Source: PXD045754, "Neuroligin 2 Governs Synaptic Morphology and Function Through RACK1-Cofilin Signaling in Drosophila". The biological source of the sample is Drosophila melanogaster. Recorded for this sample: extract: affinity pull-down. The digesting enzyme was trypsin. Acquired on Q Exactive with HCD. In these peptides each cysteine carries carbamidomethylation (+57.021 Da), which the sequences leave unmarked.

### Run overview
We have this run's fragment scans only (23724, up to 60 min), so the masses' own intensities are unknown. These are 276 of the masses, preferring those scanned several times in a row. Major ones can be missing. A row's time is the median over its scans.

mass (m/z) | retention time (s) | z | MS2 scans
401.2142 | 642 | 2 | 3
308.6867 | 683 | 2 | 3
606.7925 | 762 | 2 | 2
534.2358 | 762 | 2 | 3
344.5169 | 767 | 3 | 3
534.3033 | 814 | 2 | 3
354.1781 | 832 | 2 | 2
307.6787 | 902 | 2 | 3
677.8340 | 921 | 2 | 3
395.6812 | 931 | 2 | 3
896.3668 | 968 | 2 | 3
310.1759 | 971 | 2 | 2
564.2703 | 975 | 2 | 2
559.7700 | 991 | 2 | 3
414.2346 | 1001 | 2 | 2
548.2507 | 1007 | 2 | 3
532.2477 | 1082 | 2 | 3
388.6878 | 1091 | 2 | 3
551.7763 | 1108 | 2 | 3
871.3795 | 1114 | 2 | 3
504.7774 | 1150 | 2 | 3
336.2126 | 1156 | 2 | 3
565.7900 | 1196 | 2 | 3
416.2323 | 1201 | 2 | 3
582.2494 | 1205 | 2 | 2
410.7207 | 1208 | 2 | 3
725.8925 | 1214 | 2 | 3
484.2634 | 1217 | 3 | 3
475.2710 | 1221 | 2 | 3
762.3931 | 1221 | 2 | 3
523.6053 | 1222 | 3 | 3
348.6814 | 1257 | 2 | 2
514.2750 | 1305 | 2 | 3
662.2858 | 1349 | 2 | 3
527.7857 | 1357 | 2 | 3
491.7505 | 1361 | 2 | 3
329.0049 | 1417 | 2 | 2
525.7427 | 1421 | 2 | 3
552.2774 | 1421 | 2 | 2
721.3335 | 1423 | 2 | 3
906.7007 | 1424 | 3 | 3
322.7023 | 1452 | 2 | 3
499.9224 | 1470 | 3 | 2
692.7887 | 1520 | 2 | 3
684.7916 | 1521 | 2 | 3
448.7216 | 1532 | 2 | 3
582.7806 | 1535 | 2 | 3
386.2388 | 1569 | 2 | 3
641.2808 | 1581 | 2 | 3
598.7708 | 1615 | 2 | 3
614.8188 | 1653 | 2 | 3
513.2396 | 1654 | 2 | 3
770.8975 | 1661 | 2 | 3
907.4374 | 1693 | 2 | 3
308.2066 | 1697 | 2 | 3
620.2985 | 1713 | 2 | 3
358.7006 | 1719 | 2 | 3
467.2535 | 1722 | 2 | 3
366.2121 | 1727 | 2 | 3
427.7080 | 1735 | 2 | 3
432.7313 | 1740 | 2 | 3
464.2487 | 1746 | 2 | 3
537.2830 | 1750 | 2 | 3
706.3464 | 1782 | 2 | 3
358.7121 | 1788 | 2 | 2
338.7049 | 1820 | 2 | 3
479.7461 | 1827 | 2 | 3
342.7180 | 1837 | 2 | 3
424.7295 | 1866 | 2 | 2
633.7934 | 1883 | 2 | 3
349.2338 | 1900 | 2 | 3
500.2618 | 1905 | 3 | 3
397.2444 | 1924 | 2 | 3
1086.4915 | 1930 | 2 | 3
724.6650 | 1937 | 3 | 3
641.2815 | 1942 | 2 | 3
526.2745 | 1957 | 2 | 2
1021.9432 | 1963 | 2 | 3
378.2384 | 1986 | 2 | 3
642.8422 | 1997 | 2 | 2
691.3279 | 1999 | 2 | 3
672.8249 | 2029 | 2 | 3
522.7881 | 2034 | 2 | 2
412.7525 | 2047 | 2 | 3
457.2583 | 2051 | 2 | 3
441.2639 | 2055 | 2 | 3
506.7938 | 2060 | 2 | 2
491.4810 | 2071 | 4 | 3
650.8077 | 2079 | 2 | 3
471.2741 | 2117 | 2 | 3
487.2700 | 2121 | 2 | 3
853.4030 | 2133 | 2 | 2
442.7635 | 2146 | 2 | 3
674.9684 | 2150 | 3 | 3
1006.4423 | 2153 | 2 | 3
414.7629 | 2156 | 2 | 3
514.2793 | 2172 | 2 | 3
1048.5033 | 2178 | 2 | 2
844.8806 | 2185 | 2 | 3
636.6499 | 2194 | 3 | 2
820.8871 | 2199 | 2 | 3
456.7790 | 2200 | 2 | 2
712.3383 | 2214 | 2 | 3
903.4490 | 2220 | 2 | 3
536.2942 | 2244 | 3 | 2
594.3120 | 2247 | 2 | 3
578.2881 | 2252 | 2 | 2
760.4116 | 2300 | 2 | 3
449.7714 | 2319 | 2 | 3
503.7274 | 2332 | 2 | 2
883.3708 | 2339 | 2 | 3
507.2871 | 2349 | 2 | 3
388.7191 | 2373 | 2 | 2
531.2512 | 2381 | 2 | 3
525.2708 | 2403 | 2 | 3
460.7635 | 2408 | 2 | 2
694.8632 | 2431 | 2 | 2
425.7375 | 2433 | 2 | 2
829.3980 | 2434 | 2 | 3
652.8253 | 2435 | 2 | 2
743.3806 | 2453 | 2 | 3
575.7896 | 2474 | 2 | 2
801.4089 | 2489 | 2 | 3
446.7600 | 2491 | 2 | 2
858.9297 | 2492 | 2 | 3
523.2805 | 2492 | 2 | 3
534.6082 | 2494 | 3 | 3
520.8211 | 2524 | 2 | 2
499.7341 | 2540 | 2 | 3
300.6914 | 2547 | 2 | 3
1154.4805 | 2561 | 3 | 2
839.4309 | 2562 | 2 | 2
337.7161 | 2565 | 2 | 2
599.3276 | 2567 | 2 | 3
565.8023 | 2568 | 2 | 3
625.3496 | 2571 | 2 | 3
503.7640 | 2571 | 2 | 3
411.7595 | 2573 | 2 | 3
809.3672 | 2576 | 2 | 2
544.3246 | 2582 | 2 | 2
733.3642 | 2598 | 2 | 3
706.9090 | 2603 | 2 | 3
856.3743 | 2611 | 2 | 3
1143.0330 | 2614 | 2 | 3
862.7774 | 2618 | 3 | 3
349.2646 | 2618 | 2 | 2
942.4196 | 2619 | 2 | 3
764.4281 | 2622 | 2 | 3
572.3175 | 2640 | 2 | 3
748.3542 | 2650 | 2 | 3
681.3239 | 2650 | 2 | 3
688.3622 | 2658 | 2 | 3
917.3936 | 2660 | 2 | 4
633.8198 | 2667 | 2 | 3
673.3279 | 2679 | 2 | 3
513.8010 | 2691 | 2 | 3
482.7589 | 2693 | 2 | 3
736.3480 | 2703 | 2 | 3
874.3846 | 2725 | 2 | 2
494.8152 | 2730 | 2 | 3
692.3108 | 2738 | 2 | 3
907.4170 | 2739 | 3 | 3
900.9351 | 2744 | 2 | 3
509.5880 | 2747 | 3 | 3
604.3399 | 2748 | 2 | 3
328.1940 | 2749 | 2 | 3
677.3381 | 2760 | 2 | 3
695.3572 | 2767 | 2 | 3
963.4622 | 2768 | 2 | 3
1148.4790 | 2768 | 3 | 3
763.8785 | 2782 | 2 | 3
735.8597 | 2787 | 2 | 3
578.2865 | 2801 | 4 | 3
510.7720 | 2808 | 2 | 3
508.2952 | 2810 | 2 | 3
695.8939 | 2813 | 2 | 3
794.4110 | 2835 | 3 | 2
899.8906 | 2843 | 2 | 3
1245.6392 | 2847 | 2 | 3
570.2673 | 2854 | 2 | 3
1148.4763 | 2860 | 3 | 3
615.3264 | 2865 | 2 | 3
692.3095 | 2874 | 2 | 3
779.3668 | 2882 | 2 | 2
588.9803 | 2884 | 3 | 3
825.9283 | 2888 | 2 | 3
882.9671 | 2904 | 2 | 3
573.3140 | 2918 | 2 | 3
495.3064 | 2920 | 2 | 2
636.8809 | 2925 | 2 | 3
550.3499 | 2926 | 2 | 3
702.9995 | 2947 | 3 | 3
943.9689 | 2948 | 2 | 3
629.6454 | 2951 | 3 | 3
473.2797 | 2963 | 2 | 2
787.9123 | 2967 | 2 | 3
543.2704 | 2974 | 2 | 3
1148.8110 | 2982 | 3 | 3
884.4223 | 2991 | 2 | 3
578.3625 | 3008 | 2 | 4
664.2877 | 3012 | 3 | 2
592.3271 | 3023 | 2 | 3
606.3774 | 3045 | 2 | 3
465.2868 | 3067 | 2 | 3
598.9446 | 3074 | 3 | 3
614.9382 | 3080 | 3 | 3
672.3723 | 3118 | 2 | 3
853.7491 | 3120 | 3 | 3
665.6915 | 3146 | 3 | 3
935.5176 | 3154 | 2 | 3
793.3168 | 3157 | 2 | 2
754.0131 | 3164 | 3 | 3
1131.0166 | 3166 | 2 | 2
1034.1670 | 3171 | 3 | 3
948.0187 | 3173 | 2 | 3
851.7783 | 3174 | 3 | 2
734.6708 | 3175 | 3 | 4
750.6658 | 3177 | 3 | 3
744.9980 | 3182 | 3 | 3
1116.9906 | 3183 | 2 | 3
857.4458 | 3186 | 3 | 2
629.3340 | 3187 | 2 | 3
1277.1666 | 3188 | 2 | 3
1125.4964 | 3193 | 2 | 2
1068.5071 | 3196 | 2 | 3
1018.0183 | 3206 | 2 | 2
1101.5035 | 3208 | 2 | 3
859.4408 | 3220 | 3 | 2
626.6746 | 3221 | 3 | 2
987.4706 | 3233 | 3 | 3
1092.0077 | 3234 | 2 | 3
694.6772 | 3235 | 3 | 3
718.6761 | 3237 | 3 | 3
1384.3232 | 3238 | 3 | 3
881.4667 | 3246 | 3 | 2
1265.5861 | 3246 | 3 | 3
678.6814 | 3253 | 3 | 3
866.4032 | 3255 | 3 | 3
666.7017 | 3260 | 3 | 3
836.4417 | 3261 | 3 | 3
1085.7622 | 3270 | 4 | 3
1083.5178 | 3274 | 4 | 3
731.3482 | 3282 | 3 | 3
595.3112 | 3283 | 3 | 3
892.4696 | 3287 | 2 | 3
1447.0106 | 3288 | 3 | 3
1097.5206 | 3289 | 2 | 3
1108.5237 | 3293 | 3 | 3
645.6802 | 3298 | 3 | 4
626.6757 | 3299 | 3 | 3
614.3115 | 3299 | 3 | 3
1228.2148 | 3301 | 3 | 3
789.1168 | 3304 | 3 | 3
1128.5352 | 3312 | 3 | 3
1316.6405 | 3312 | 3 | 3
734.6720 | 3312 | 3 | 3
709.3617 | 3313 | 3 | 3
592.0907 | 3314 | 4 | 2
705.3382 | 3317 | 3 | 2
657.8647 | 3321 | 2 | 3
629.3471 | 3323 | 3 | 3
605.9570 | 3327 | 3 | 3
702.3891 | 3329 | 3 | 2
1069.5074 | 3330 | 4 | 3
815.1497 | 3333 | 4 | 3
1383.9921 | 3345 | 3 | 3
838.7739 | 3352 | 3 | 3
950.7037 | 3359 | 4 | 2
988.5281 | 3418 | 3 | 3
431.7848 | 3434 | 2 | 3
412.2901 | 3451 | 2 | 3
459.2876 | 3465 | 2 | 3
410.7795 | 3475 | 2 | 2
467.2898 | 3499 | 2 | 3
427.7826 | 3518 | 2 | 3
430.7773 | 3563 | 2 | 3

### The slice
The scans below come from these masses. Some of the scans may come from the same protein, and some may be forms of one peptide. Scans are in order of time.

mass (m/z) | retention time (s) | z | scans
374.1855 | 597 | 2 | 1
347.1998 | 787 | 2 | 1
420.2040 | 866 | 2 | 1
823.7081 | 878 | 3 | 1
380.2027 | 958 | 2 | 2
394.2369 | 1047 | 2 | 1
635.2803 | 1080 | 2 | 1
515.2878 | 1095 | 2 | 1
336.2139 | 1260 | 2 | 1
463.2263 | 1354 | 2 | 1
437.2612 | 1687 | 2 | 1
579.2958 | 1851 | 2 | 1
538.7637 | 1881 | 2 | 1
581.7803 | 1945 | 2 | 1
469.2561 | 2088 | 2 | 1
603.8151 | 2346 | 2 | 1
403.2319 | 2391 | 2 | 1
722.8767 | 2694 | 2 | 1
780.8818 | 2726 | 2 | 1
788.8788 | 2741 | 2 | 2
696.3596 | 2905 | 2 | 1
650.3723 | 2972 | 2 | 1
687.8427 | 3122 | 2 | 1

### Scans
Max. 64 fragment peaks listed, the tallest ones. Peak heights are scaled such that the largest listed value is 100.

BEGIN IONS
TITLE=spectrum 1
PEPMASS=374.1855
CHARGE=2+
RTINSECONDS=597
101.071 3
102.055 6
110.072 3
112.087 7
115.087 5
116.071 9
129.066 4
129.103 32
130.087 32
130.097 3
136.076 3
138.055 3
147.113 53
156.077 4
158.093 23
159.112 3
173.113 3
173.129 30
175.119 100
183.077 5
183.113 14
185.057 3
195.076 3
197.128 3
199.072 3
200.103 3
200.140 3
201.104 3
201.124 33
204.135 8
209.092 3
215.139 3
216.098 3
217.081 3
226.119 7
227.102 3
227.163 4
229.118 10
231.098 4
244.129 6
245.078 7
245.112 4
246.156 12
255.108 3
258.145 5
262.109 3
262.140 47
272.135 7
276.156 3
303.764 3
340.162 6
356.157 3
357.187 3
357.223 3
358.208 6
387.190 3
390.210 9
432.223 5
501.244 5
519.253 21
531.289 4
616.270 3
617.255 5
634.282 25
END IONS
Annotated peaks:
175.119 y1 +R
246.156 y2 +A
390.210 y4 +SG
519.253 y5 +E
634.282 y6 +D
229.118 b2 +ID
158.093 y1-NH3
501.244 y5-H2O
616.270 y6-H2O
617.255 y6-NH3
201.124 a2
216.098 SGA internal
102.055 immonium E
112.087 immonium R-NH3
Putative peptide: IDESGAR
Probability: 99%
Protein: RNA-directed DNA polymerase (pol, Q967T5)

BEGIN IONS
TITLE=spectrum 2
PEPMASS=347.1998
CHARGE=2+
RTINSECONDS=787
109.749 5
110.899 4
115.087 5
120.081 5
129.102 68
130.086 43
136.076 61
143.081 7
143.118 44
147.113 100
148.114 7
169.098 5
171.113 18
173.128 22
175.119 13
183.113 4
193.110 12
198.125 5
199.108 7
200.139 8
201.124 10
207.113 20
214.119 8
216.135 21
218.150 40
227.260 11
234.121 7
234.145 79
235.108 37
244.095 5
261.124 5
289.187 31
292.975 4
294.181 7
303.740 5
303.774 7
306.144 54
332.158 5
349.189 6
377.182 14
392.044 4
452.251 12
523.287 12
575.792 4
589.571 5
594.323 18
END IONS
Annotated peaks:
147.113 y1 +K
218.150 y2 +A
289.187 y3 +A
452.251 y4 +Y
523.287 y5 +A
594.323 y6 +A
171.113 b2 +VA
129.102 y1-H2O
130.086 y1-NH3
200.139 y2-H2O
201.124 y2-NH3
143.118 a2
115.087 AA-CO internal
143.081 AA internal
207.113 AY-CO internal
235.108 AY internal
306.144 AAY internal
377.182 AAYA internal
136.076 immonium Y
Putative peptide: VAAYAAK
Probability: 99%
Protein: Probable elongation factor 1-beta (eEF1beta, O96827)

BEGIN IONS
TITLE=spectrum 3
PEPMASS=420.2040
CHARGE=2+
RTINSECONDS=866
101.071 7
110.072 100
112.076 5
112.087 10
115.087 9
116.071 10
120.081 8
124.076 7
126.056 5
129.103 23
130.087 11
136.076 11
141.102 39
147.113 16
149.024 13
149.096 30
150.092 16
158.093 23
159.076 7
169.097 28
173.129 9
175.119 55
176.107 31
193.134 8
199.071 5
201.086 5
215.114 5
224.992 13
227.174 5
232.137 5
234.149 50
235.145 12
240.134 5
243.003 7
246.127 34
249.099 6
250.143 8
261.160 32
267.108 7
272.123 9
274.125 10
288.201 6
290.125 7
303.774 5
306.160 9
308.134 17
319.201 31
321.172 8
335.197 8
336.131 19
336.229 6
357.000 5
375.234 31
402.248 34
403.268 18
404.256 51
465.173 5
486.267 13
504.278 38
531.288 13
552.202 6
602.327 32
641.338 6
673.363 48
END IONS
Annotated peaks:
175.119 y1 +R
288.201 y2 +L
375.234 y3 +S
504.278 y4 +E
641.338 y5 +H
321.172 y5^2
199.071 b2 +(-17.03)-QS
336.131 b3 +H
465.173 b4 +E
552.202 b5 +S
158.093 y1-NH3
486.267 y4-H2O
308.134 a3
101.071 immonium Q
110.072 immonium H
112.087 immonium R-NH3
Putative peptide: (-17.03)-QSHESLR
Probability: 99%
Protein: GH11113p (Galk, Q95U34)

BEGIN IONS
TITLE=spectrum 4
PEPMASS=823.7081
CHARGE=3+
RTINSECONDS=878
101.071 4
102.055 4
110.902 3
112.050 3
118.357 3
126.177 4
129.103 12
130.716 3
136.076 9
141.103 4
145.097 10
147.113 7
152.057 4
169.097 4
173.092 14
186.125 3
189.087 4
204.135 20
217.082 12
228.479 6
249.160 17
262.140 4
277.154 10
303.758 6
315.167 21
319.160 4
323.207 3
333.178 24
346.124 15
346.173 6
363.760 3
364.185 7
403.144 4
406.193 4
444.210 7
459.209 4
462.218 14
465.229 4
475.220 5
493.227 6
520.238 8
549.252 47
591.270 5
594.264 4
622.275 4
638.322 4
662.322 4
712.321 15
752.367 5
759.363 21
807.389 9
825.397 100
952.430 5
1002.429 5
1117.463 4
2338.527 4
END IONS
Annotated peaks:
147.113 y1 +K
262.140 y2 +D
319.160 y3 +G
406.193 y4 +S
520.238 y5 +N
591.270 y6 +A
662.322 y7 +A
759.363 y8 +P
173.092 b2 +TA
129.103 y1-H2O
145.097 a2
101.071 immonium Q
102.055 immonium E
Putative peptide: TATPPKDEANAEQNGGEPAANSGDK
Probability: 90%
Protein: Hsc70Cb, isoform G (Hsp110, M9MSL3)

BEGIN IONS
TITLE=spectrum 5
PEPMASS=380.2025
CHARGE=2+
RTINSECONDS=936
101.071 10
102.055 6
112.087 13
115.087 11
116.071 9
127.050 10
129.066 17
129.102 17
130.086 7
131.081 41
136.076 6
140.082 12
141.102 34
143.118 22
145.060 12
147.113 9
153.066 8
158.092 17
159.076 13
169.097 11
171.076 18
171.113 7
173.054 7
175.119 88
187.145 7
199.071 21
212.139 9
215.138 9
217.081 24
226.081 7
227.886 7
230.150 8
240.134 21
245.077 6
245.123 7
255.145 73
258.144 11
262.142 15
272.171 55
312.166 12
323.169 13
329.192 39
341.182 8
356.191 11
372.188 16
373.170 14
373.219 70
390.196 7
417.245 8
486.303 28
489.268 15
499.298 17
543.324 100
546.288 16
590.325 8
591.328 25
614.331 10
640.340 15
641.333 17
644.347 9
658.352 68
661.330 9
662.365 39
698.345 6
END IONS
Annotated peaks:
175.119 y1 +R
272.171 y2 +P
658.352 y6
158.092 y1-NH3
255.145 y2-NH3
640.340 y6-H2O
641.333 y6-NH3
171.076 b2-H2O
102.055 immonium E
112.087 immonium R-NH3
Putative peptide: TSEAVPR
Probability: 50%
Close rivals: none of these (50%)
Protein: Uncharacterized protein (Dmel\CG43331, M9NDZ9), if the peptide is right

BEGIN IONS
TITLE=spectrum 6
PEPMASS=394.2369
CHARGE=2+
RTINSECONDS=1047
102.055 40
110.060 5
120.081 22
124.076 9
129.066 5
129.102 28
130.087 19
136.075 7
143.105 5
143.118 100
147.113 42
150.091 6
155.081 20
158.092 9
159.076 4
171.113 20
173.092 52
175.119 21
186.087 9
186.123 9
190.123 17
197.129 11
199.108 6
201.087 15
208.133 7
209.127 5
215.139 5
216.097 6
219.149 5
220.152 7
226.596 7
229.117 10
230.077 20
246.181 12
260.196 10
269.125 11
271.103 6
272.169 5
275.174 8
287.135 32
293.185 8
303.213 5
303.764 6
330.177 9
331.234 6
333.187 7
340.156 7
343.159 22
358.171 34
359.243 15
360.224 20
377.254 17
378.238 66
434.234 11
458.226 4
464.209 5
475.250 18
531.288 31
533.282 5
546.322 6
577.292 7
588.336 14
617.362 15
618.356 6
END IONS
Annotated peaks:
147.113 y1 +K
260.196 y2 +I
331.234 y3 +A
546.322 y5 +TN
617.362 y6 +A
171.113 b2 +AV
129.102 y1-H2O
130.087 y1-NH3
143.118 a2
269.125 ATN-H2O internal
287.135 ATN internal
358.171 ATNA internal
Putative peptide: AVATNAIK
Probability: 98%
Protein: Mitochondrial 2-oxoglutarate/malate carrier protein (Dmel\CG1907, Q9VAJ9)

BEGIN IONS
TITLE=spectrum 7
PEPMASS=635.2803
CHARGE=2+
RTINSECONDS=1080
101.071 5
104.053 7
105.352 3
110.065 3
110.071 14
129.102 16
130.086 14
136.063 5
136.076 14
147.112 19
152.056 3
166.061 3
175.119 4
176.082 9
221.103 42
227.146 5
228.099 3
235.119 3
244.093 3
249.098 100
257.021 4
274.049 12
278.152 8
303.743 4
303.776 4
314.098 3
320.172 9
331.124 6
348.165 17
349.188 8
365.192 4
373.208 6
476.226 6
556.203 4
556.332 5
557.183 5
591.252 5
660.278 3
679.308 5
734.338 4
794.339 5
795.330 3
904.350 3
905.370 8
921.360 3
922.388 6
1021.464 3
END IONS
Annotated peaks:
147.112 y1 +K
278.152 y2 +M
349.188 y3 +A
679.308 y6 +SQD
794.339 y7 +D
922.388 y8 +Q
1021.464 y9 +V
249.098 b2 +(-17.03)-QH
348.165 b3 +V
476.226 b4 +Q
591.252 b5 +D
921.360 b8 +SQD
129.102 y1-H2O
130.086 y1-NH3
905.370 y8-NH3
660.278 b6-H2O
904.350 b8-NH3
221.103 a2
320.172 a3
244.093 QD internal
331.124 QDS internal
365.192 HVQ internal
101.071 immonium Q
104.053 immonium M
110.071 immonium H
Putative peptide: (-17.03)-QHVQDSQDAMK
Probability: 99%
Protein: 1-phosphatidylinositol 4,5-bisphosphate phosphodiesterase (norpA, P13217)

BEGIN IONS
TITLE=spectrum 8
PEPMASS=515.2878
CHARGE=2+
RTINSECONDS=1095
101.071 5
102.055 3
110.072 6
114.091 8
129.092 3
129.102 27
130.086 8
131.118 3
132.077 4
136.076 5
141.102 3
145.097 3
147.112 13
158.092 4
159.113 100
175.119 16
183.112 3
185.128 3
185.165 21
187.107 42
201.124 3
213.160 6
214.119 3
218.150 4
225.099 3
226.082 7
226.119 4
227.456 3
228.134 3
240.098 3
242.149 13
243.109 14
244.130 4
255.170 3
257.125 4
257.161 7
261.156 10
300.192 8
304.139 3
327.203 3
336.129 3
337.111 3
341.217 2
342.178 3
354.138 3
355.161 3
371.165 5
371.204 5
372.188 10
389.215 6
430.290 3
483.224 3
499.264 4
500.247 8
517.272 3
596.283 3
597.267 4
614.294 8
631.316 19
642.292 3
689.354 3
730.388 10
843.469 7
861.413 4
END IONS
Annotated peaks:
147.112 y1 +K
261.156 y2 +N
389.215 y3 +Q
517.272 y4 +Q
631.316 y5 +N
730.388 y6 +V
843.469 y7 +L
187.107 b2 +SV
300.192 b3 +L
129.102 y1-H2O
130.086 y1-NH3
244.130 y2-NH3
371.204 y3-H2O
372.188 y3-NH3
499.264 y4-H2O
500.247 y4-NH3
614.294 y5-NH3
159.113 a2
185.165 VL-CO internal
213.160 VL internal
214.119 VN internal
243.109 NQ internal
257.125 QQ internal
327.203 LVN internal
342.178 VNQ internal
371.165 NQQ internal
101.071 immonium Q
Putative peptide: SVLVNQQNK
Probability: 99%
Protein: Fatty acyl-CoA reductase (Dmel\CG30427, Q9W0Y5)

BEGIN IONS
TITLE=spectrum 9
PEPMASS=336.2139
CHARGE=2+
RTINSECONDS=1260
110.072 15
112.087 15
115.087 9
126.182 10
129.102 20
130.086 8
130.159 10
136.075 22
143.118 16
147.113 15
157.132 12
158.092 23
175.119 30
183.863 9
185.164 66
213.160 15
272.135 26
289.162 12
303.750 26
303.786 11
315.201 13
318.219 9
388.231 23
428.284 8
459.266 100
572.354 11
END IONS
Annotated peaks:
175.119 y1 +R
289.162 y3 +GG
459.266 y5 +LG
572.354 y6 +I
213.160 b2 +VI
158.092 y1-NH3
272.135 y3-NH3
185.164 a2
112.087 immonium R-NH3
Putative peptide: VILGGGR
Probability: 45%
Close rivals: VLIGGGR (45%)
The I/L forms fit the peaks equally well.
Protein: Alkaline phosphatase (Alp6, Q7K3X8)

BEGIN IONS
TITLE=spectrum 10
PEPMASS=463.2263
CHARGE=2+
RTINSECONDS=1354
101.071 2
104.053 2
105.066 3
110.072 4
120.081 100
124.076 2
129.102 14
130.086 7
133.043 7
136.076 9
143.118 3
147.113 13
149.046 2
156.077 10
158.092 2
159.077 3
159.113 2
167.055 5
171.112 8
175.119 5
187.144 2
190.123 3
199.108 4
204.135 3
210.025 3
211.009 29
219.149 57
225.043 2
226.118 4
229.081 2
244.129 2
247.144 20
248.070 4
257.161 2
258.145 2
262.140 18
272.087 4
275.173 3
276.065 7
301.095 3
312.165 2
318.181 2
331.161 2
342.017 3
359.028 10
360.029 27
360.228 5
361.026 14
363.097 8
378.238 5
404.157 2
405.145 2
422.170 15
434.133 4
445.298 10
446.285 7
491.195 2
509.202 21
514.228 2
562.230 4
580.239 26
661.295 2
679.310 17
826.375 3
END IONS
Annotated peaks:
147.113 y1 +K
262.140 y2 +D
422.170 y3 +C
509.202 y4 +S
580.239 y5 +A
679.310 y6 +V
826.375 y7 +F
247.144 b2 +VF
129.102 y1-H2O
130.086 y1-NH3
244.129 y2-H2O
404.157 y3-H2O
405.145 y3-NH3
491.195 y4-H2O
562.230 y5-H2O
661.295 y6-H2O
219.149 a2
143.118 VA-CO internal
159.077 AS internal
171.112 VA internal
248.070 SC internal
258.145 VAS internal
276.065 CD internal
318.181 FVA internal
363.097 SCD internal
434.133 ASCD internal
120.081 immonium F
133.043 immonium C(cam)
Putative peptide: VFVASCDK
Probability: 99%
Protein: Protein Rae1 (Rae1, Q9W2E7)

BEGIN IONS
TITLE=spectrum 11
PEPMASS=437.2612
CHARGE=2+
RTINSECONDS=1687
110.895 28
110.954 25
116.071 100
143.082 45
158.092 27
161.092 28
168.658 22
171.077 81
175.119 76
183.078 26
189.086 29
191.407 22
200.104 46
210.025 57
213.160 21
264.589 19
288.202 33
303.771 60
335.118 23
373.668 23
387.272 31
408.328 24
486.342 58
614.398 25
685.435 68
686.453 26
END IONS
Annotated peaks:
175.119 y1 +R
288.202 y2 +L
387.272 y3 +V
486.342 y4 +V
614.398 y5 +Q
685.435 y6 +A
189.086 b2 +ST
158.092 y1-NH3
171.077 b2-H2O
161.092 a2
200.104 AQ internal
213.160 VL internal
Putative peptide: STAQVVLR
Probability: 99%
Protein: BcDNA.GH10614 (Ar3, Q9Y112)

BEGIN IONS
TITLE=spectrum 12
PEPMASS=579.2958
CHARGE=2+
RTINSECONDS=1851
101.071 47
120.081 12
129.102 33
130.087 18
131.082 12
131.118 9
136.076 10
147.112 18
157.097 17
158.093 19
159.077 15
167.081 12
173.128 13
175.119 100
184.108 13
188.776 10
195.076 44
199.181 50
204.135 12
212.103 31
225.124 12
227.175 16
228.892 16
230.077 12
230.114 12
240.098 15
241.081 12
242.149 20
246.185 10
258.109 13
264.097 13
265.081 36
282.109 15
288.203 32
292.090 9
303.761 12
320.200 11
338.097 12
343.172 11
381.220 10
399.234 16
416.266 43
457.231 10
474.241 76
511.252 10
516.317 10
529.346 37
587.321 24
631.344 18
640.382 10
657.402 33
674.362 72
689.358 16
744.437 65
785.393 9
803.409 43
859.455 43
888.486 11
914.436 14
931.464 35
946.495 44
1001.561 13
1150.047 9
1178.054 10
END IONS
Annotated peaks:
175.119 y1 +R
288.203 y2 +L
416.266 y3 +Q
529.346 y4 +L
657.402 y5 +Q
744.437 y6 +S
946.495 y8 +SD
212.103 b2 +NP
158.093 y1-NH3
399.234 y3-NH3
640.382 y5-NH3
195.076 b2-NH3
282.109 b3-NH3
184.108 a2
101.071 immonium Q
Putative peptide: NPSDSQLQLR
Probability: 90%
Protein: GH11113p (Galk, Q95U34)

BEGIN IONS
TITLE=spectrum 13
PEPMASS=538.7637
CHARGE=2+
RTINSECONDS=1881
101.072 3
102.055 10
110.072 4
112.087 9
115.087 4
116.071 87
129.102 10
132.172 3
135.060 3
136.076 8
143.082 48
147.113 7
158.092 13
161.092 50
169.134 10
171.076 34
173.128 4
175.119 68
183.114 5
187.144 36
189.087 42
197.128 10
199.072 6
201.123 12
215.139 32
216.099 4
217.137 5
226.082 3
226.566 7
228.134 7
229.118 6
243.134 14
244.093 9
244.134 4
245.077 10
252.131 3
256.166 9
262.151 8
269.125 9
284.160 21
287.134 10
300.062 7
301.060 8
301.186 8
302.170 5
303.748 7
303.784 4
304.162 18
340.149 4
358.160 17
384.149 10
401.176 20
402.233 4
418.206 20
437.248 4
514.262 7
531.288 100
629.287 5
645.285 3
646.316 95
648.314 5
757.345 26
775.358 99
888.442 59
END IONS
Annotated peaks:
175.119 y1 +R
304.162 y2 +E
418.206 y3 +N
531.288 y4 +L
646.316 y5 +D
775.358 y6 +E
888.442 y7 +L
189.087 b2 +ST
302.170 b3 +L
158.092 y1-NH3
287.134 y2-NH3
401.176 y3-NH3
514.262 y4-NH3
629.287 y5-NH3
757.345 y6-H2O
171.076 b2-H2O
284.160 b3-H2O
161.092 a2
187.144 TL-CO internal
197.128 TL-H2O internal
201.123 DL-CO internal
215.139 TL internal
216.099 NE-CO internal
226.082 NE-H2O internal
228.134 LN internal
229.118 DL internal
243.134 LE internal
244.093 NE internal
245.077 ED internal
340.149 LED-H2O internal
358.160 LED internal
102.055 immonium E
112.087 immonium R-NH3
Putative peptide: STLEDLNER
Probability: 99%
Protein: Calcium-transporting ATPase (PMCA, Q59DP9)

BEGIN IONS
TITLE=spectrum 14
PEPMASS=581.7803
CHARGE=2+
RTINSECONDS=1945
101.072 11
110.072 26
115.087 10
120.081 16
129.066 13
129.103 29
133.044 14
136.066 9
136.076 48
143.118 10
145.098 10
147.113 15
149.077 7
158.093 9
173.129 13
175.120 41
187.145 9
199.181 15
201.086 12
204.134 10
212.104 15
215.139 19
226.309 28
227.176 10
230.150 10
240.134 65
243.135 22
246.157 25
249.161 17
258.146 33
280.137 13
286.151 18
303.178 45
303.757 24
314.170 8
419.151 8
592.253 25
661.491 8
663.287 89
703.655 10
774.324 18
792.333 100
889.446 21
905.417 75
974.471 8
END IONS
Annotated peaks:
175.120 y1 +R
303.178 y2 +Q
592.253 y4 +CE
663.287 y5 +A
792.333 y6 +E
905.417 y7 +L
258.146 b3 +GSI
158.093 y1-NH3
286.151 y2-NH3
774.324 y6-H2O
240.134 b3-H2O
230.150 a3
199.181 IL-CO internal
201.086 EA internal
215.139 LE-CO internal
227.176 IL internal
243.135 LE internal
314.170 LEA internal
101.072 immonium Q
133.044 immonium C(cam)
Putative peptide: GSILEACEQR
Probability: 99%
Protein: GH09802p (MESK2, Q9GU50)

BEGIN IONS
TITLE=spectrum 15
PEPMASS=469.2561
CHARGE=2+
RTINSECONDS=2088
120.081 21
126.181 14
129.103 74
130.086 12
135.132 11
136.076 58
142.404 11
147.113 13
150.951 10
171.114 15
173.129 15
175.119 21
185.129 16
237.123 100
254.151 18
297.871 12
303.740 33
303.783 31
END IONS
Annotated peaks: no assignments
Putative peptide: none found

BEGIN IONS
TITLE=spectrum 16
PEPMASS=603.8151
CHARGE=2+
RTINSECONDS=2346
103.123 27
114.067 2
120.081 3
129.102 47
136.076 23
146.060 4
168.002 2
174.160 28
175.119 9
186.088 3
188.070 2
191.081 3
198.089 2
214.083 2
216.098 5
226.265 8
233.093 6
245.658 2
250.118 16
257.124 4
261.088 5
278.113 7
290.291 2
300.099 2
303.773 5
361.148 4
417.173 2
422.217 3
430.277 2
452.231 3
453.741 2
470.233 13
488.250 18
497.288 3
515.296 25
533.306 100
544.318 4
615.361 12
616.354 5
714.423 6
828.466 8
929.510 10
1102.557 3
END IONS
Annotated peaks:
175.119 y1 +R
430.277 y4 +ALA
544.318 y5 +N
615.361 y6 +A
714.423 y7 +V
828.466 y8 +N
929.510 y9 +T
278.113 b2 +NY
261.088 b2-NH3
361.148 b3-H2O
250.118 a2
257.124 ANA internal
136.076 immonium Y
Putative peptide: NYTNVANALAR
Probability: 99%
Protein: Mitochondrial 2-oxoglutarate/malate carrier protein (Dmel\CG1907, Q9VAJ9)

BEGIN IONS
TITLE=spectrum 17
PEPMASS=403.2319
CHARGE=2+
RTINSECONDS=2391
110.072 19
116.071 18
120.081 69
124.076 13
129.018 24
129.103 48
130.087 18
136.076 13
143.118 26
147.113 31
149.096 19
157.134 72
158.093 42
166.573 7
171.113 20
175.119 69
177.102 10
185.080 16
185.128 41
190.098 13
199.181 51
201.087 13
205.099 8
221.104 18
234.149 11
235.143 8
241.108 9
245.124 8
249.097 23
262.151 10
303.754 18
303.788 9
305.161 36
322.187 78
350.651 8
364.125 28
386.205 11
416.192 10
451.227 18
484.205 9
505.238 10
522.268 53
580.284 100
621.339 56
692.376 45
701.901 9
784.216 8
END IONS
Annotated peaks:
175.119 y1 +R
322.187 y2 +F
451.227 y3 +E
522.268 y4 +A
621.339 y5 +V
692.376 y6 +A
185.128 b2 +LA
158.093 y1-NH3
305.161 y2-NH3
505.238 y4-NH3
157.134 a2
143.118 AV-CO internal
171.113 AV internal
201.087 AE internal
120.081 immonium F
Putative peptide: LAVAEFR
Probability: 99%
Protein: Hsc70Cb, isoform G (Hsp110, M9MSL3)

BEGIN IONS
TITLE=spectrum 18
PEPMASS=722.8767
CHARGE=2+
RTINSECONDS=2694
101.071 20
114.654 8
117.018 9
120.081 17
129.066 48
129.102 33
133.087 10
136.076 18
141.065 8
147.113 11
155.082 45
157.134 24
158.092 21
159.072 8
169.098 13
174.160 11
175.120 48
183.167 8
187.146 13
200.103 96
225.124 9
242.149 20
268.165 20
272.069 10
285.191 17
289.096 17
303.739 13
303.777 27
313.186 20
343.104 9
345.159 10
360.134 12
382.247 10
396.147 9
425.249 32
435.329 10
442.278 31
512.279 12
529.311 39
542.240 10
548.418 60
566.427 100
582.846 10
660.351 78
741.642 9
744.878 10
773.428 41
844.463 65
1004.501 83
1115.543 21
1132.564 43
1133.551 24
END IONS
Annotated peaks:
175.120 y1 +R
442.278 y4 +PAV
529.311 y5 +S
660.351 y6 +M
773.428 y7 +I
844.463 y8 +A
1004.501 y9 +C
1132.564 y10 +Q
129.066 b2 +GA
200.103 b3 +A
313.186 b4 +L
158.092 y1-NH3
425.249 y4-NH3
512.279 y5-NH3
1115.543 y10-NH3
101.071 a2
285.191 a4
169.098 PA internal
242.149 LQ internal
268.165 PAV internal
289.096 QC internal
345.159 CAI internal
360.134 QCA internal
Putative peptide: GAALQCAIMSPAVR
Probability: 99%
Protein: Hsc70Cb, isoform G (Hsp110, M9MSL3)

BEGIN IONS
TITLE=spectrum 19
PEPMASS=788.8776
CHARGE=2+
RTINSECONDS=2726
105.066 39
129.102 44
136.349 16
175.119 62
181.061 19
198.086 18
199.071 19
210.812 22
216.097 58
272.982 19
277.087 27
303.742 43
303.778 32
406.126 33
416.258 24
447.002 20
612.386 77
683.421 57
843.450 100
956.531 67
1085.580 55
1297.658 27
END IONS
Annotated peaks:
175.119 y1 +R
416.258 y3 +LQ
612.386 y5 +PV
683.421 y6 +A
843.450 y7 +C
956.531 y8 +L
1085.580 y9 +E
216.097 b2 +SQ
1297.658 y11-CH4SO
198.086 b2-H2O
199.071 b2-NH3
277.087 M(+15.99)E internal
406.126 M(+15.99)EE internal
Putative peptide: SQM(+15.99)EELCAPVLQR
Probability: 99%
Protein: Hsc70Cb, isoform G (Hsp110, M9MSL3)

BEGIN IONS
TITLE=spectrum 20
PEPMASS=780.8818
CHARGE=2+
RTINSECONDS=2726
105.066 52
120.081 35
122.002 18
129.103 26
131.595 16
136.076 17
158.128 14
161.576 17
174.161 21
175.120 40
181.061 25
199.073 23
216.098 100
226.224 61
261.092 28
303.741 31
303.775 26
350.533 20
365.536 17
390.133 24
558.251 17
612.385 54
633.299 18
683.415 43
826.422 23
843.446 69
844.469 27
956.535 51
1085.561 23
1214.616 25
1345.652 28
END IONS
Compared with scan 19, this peptide measures about 15.99 Da lighter. Shared peaks include scan 19's b2, y1, y5, y6, y7, y8 and y9.
Annotated peaks:
175.120 y1 +R
612.385 y5
683.415 y6 +A
843.446 y7 +C
956.535 y8 +L
1085.561 y9 +E
1214.616 y10 +E
1345.652 y11 +M
216.098 b2 +SQ
826.422 y7-NH3
199.073 b2-NH3
261.092 ME internal
390.133 MEE internal
Putative peptide: SQMEELCAPVLQR
Probability: 99%
Protein: Hsc70Cb, isoform G (Hsp110, M9MSL3)

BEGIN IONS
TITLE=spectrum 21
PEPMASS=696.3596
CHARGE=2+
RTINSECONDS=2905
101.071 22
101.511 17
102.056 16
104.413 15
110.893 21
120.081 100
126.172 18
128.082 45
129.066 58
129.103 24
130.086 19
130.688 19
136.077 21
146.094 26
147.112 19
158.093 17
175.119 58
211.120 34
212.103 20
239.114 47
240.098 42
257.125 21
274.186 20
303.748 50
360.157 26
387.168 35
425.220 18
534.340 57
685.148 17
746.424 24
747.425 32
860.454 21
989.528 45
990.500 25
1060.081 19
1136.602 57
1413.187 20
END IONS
Annotated peaks:
175.119 y1 +R
274.186 y2 +V
534.340 y4 +FI
746.424 y6 +PD
860.454 y7 +N
257.125 b2 +QQ
158.093 y1-NH3
239.114 b2-H2O
240.098 b2-NH3
387.168 b3-NH3
101.071 a1
129.066 GA internal
212.103 NP internal
360.157 PDF internal
120.081 immonium F
Putative peptide: QQFGANPDFIVR
Probability: 99%
Protein: GH11113p (Galk, Q95U34)

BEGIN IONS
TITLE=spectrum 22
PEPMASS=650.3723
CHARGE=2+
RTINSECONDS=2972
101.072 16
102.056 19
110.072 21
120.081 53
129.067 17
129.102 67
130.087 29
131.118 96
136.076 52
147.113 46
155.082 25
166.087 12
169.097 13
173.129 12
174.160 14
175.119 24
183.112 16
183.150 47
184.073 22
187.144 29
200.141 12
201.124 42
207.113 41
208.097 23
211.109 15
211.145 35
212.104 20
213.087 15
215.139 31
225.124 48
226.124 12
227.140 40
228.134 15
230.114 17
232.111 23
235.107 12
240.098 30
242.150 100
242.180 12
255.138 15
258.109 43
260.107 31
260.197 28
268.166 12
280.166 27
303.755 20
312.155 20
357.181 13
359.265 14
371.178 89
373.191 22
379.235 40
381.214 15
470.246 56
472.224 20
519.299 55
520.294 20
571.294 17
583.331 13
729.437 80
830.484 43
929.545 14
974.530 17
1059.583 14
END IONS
Annotated peaks:
147.113 y1 +K
260.197 y2 +L
359.265 y3 +V
519.299 y4 +C
729.437 y6 +PI
830.484 y7 +T
929.545 y8 +V
242.150 b2 +IQ
129.102 y1-H2O
130.087 y1-NH3
225.124 b2-NH3
357.181 QEV internal
371.178 PIC internal
373.191 ICV internal
470.246 PICV internal
472.224 TPIC internal
583.331 PICVL internal
101.072 immonium Q
102.056 immonium E
Putative peptide: IQEVTPICVLK
Probability: 99%
Protein: Xaa-Pro aminopeptidase ApepP (ApepP, Q9VJG0)

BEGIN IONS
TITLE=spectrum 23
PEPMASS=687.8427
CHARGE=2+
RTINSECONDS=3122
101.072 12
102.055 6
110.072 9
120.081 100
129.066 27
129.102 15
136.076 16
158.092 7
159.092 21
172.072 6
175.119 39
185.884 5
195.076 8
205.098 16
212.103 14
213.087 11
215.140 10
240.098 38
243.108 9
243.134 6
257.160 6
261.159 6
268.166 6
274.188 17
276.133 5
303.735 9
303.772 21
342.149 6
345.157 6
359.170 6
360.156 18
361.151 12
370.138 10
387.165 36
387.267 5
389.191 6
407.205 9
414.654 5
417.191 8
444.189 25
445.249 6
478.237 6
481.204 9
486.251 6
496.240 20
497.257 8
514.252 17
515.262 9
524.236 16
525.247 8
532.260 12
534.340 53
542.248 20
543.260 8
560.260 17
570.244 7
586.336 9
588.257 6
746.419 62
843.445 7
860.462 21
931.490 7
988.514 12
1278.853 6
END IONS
Against scan 21, this peptide measures about 17.03 Da lighter. Recurring here: scan 21's y1, y2, y4, y6 and y7. Moved by the same mass: scan 21's b2 to 240.098.
Annotated peaks:
175.119 y1 +R
274.188 y2 +V
387.267 y3 +I
534.340 y4 +F
746.419 y6 +PD
860.462 y7 +N
931.490 y8 +A
988.514 y9 +G
240.098 b2 +(-17.03)-QQ
387.165 b3 +F
444.189 b4 +G
158.092 y1-NH3
257.160 y2-NH3
843.445 y7-NH3
486.251 y9-NH3^2
370.138 b3-NH3
212.103 a2
359.170 a3
129.066 GA internal
205.098 FG internal
213.087 PD internal
243.108 GAN internal
261.159 FI internal
276.133 QF internal
360.156 PDF internal
101.072 immonium Q
120.081 immonium F
Putative peptide: (-17.03)-QQFGANPDFIVR
Probability: 99%
Protein: GH11113p (Galk, Q95U34)

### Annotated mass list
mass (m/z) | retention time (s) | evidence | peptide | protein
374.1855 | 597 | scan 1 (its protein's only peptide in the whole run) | IDESGAR | pol (rests on one peptide)
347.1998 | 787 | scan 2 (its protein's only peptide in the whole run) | VAAYAAK | eEF1beta (rests on one peptide)
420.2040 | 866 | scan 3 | (-17.03)-QSHESLR | Galk
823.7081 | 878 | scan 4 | TATPPKDEANAEQNGGEPAANSGDK | Hsp110
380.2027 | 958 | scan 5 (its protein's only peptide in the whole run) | TSEAVPR (uncertain) | Uncharacterized protein (M9NDZ9), if the peptide is right (rests on one peptide)
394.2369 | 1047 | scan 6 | AVATNAIK | Mitochondrial 2-oxoglutarate/malate carrier protein (Q9VAJ9)
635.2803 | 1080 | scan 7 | (-17.03)-QHVQDSQDAMK | norpA
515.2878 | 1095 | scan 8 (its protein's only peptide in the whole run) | SVLVNQQNK | Fatty acyl-CoA reductase (Q9W0Y5) (rests on one peptide)
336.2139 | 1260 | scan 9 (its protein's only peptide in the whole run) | VILGGGR (I or L uncertain) | Alp6 (rests on one peptide)
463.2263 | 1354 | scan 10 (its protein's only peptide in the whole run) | VFVASCDK | Rae1 (rests on one peptide)
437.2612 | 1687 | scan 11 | STAQVVLR | Ar3
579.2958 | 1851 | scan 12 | NPSDSQLQLR | Galk
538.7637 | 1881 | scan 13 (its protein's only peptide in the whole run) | STLEDLNER | PMCA (rests on one peptide)
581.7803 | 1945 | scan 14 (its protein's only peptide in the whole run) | GSILEACEQR | MESK2 (rests on one peptide)
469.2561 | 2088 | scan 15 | no label | -
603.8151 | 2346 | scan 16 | NYTNVANALAR | Mitochondrial 2-oxoglutarate/malate carrier protein (Q9VAJ9)
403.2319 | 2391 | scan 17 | LAVAEFR | Hsp110
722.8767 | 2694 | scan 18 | GAALQCAIMSPAVR | Hsp110
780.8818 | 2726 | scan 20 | SQMEELCAPVLQR | Hsp110
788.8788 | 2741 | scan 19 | SQM(+15.99)EELCAPVLQR | Hsp110
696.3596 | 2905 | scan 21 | QQFGANPDFIVR | Galk
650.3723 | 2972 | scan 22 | IQEVTPICVLK | ApepP
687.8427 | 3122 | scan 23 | (-17.03)-QQFGANPDFIVR | Galk

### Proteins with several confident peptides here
- Scans 3, 12, 21 and 23: 3 peptides of GH11113p (Galk, Q95U34). These scans cover residues 43-54, 89-98 and 393-399 of its 490 residues.
- Scans 4, 17, 18, 19 and 20: 4 peptides of Hsc70Cb, isoform G (Hsp110, M9MSL3). These scans cover residues 301-313, 372-385, 708-714 and 792-816 of its 836 residues.
- Scans 6 and 16: 2 peptides of Mitochondrial 2-oxoglutarate/malate carrier protein (Dmel\CG1907, Q9VAJ9). These scans cover residues 13-20 and 156-166 of its 317 residues.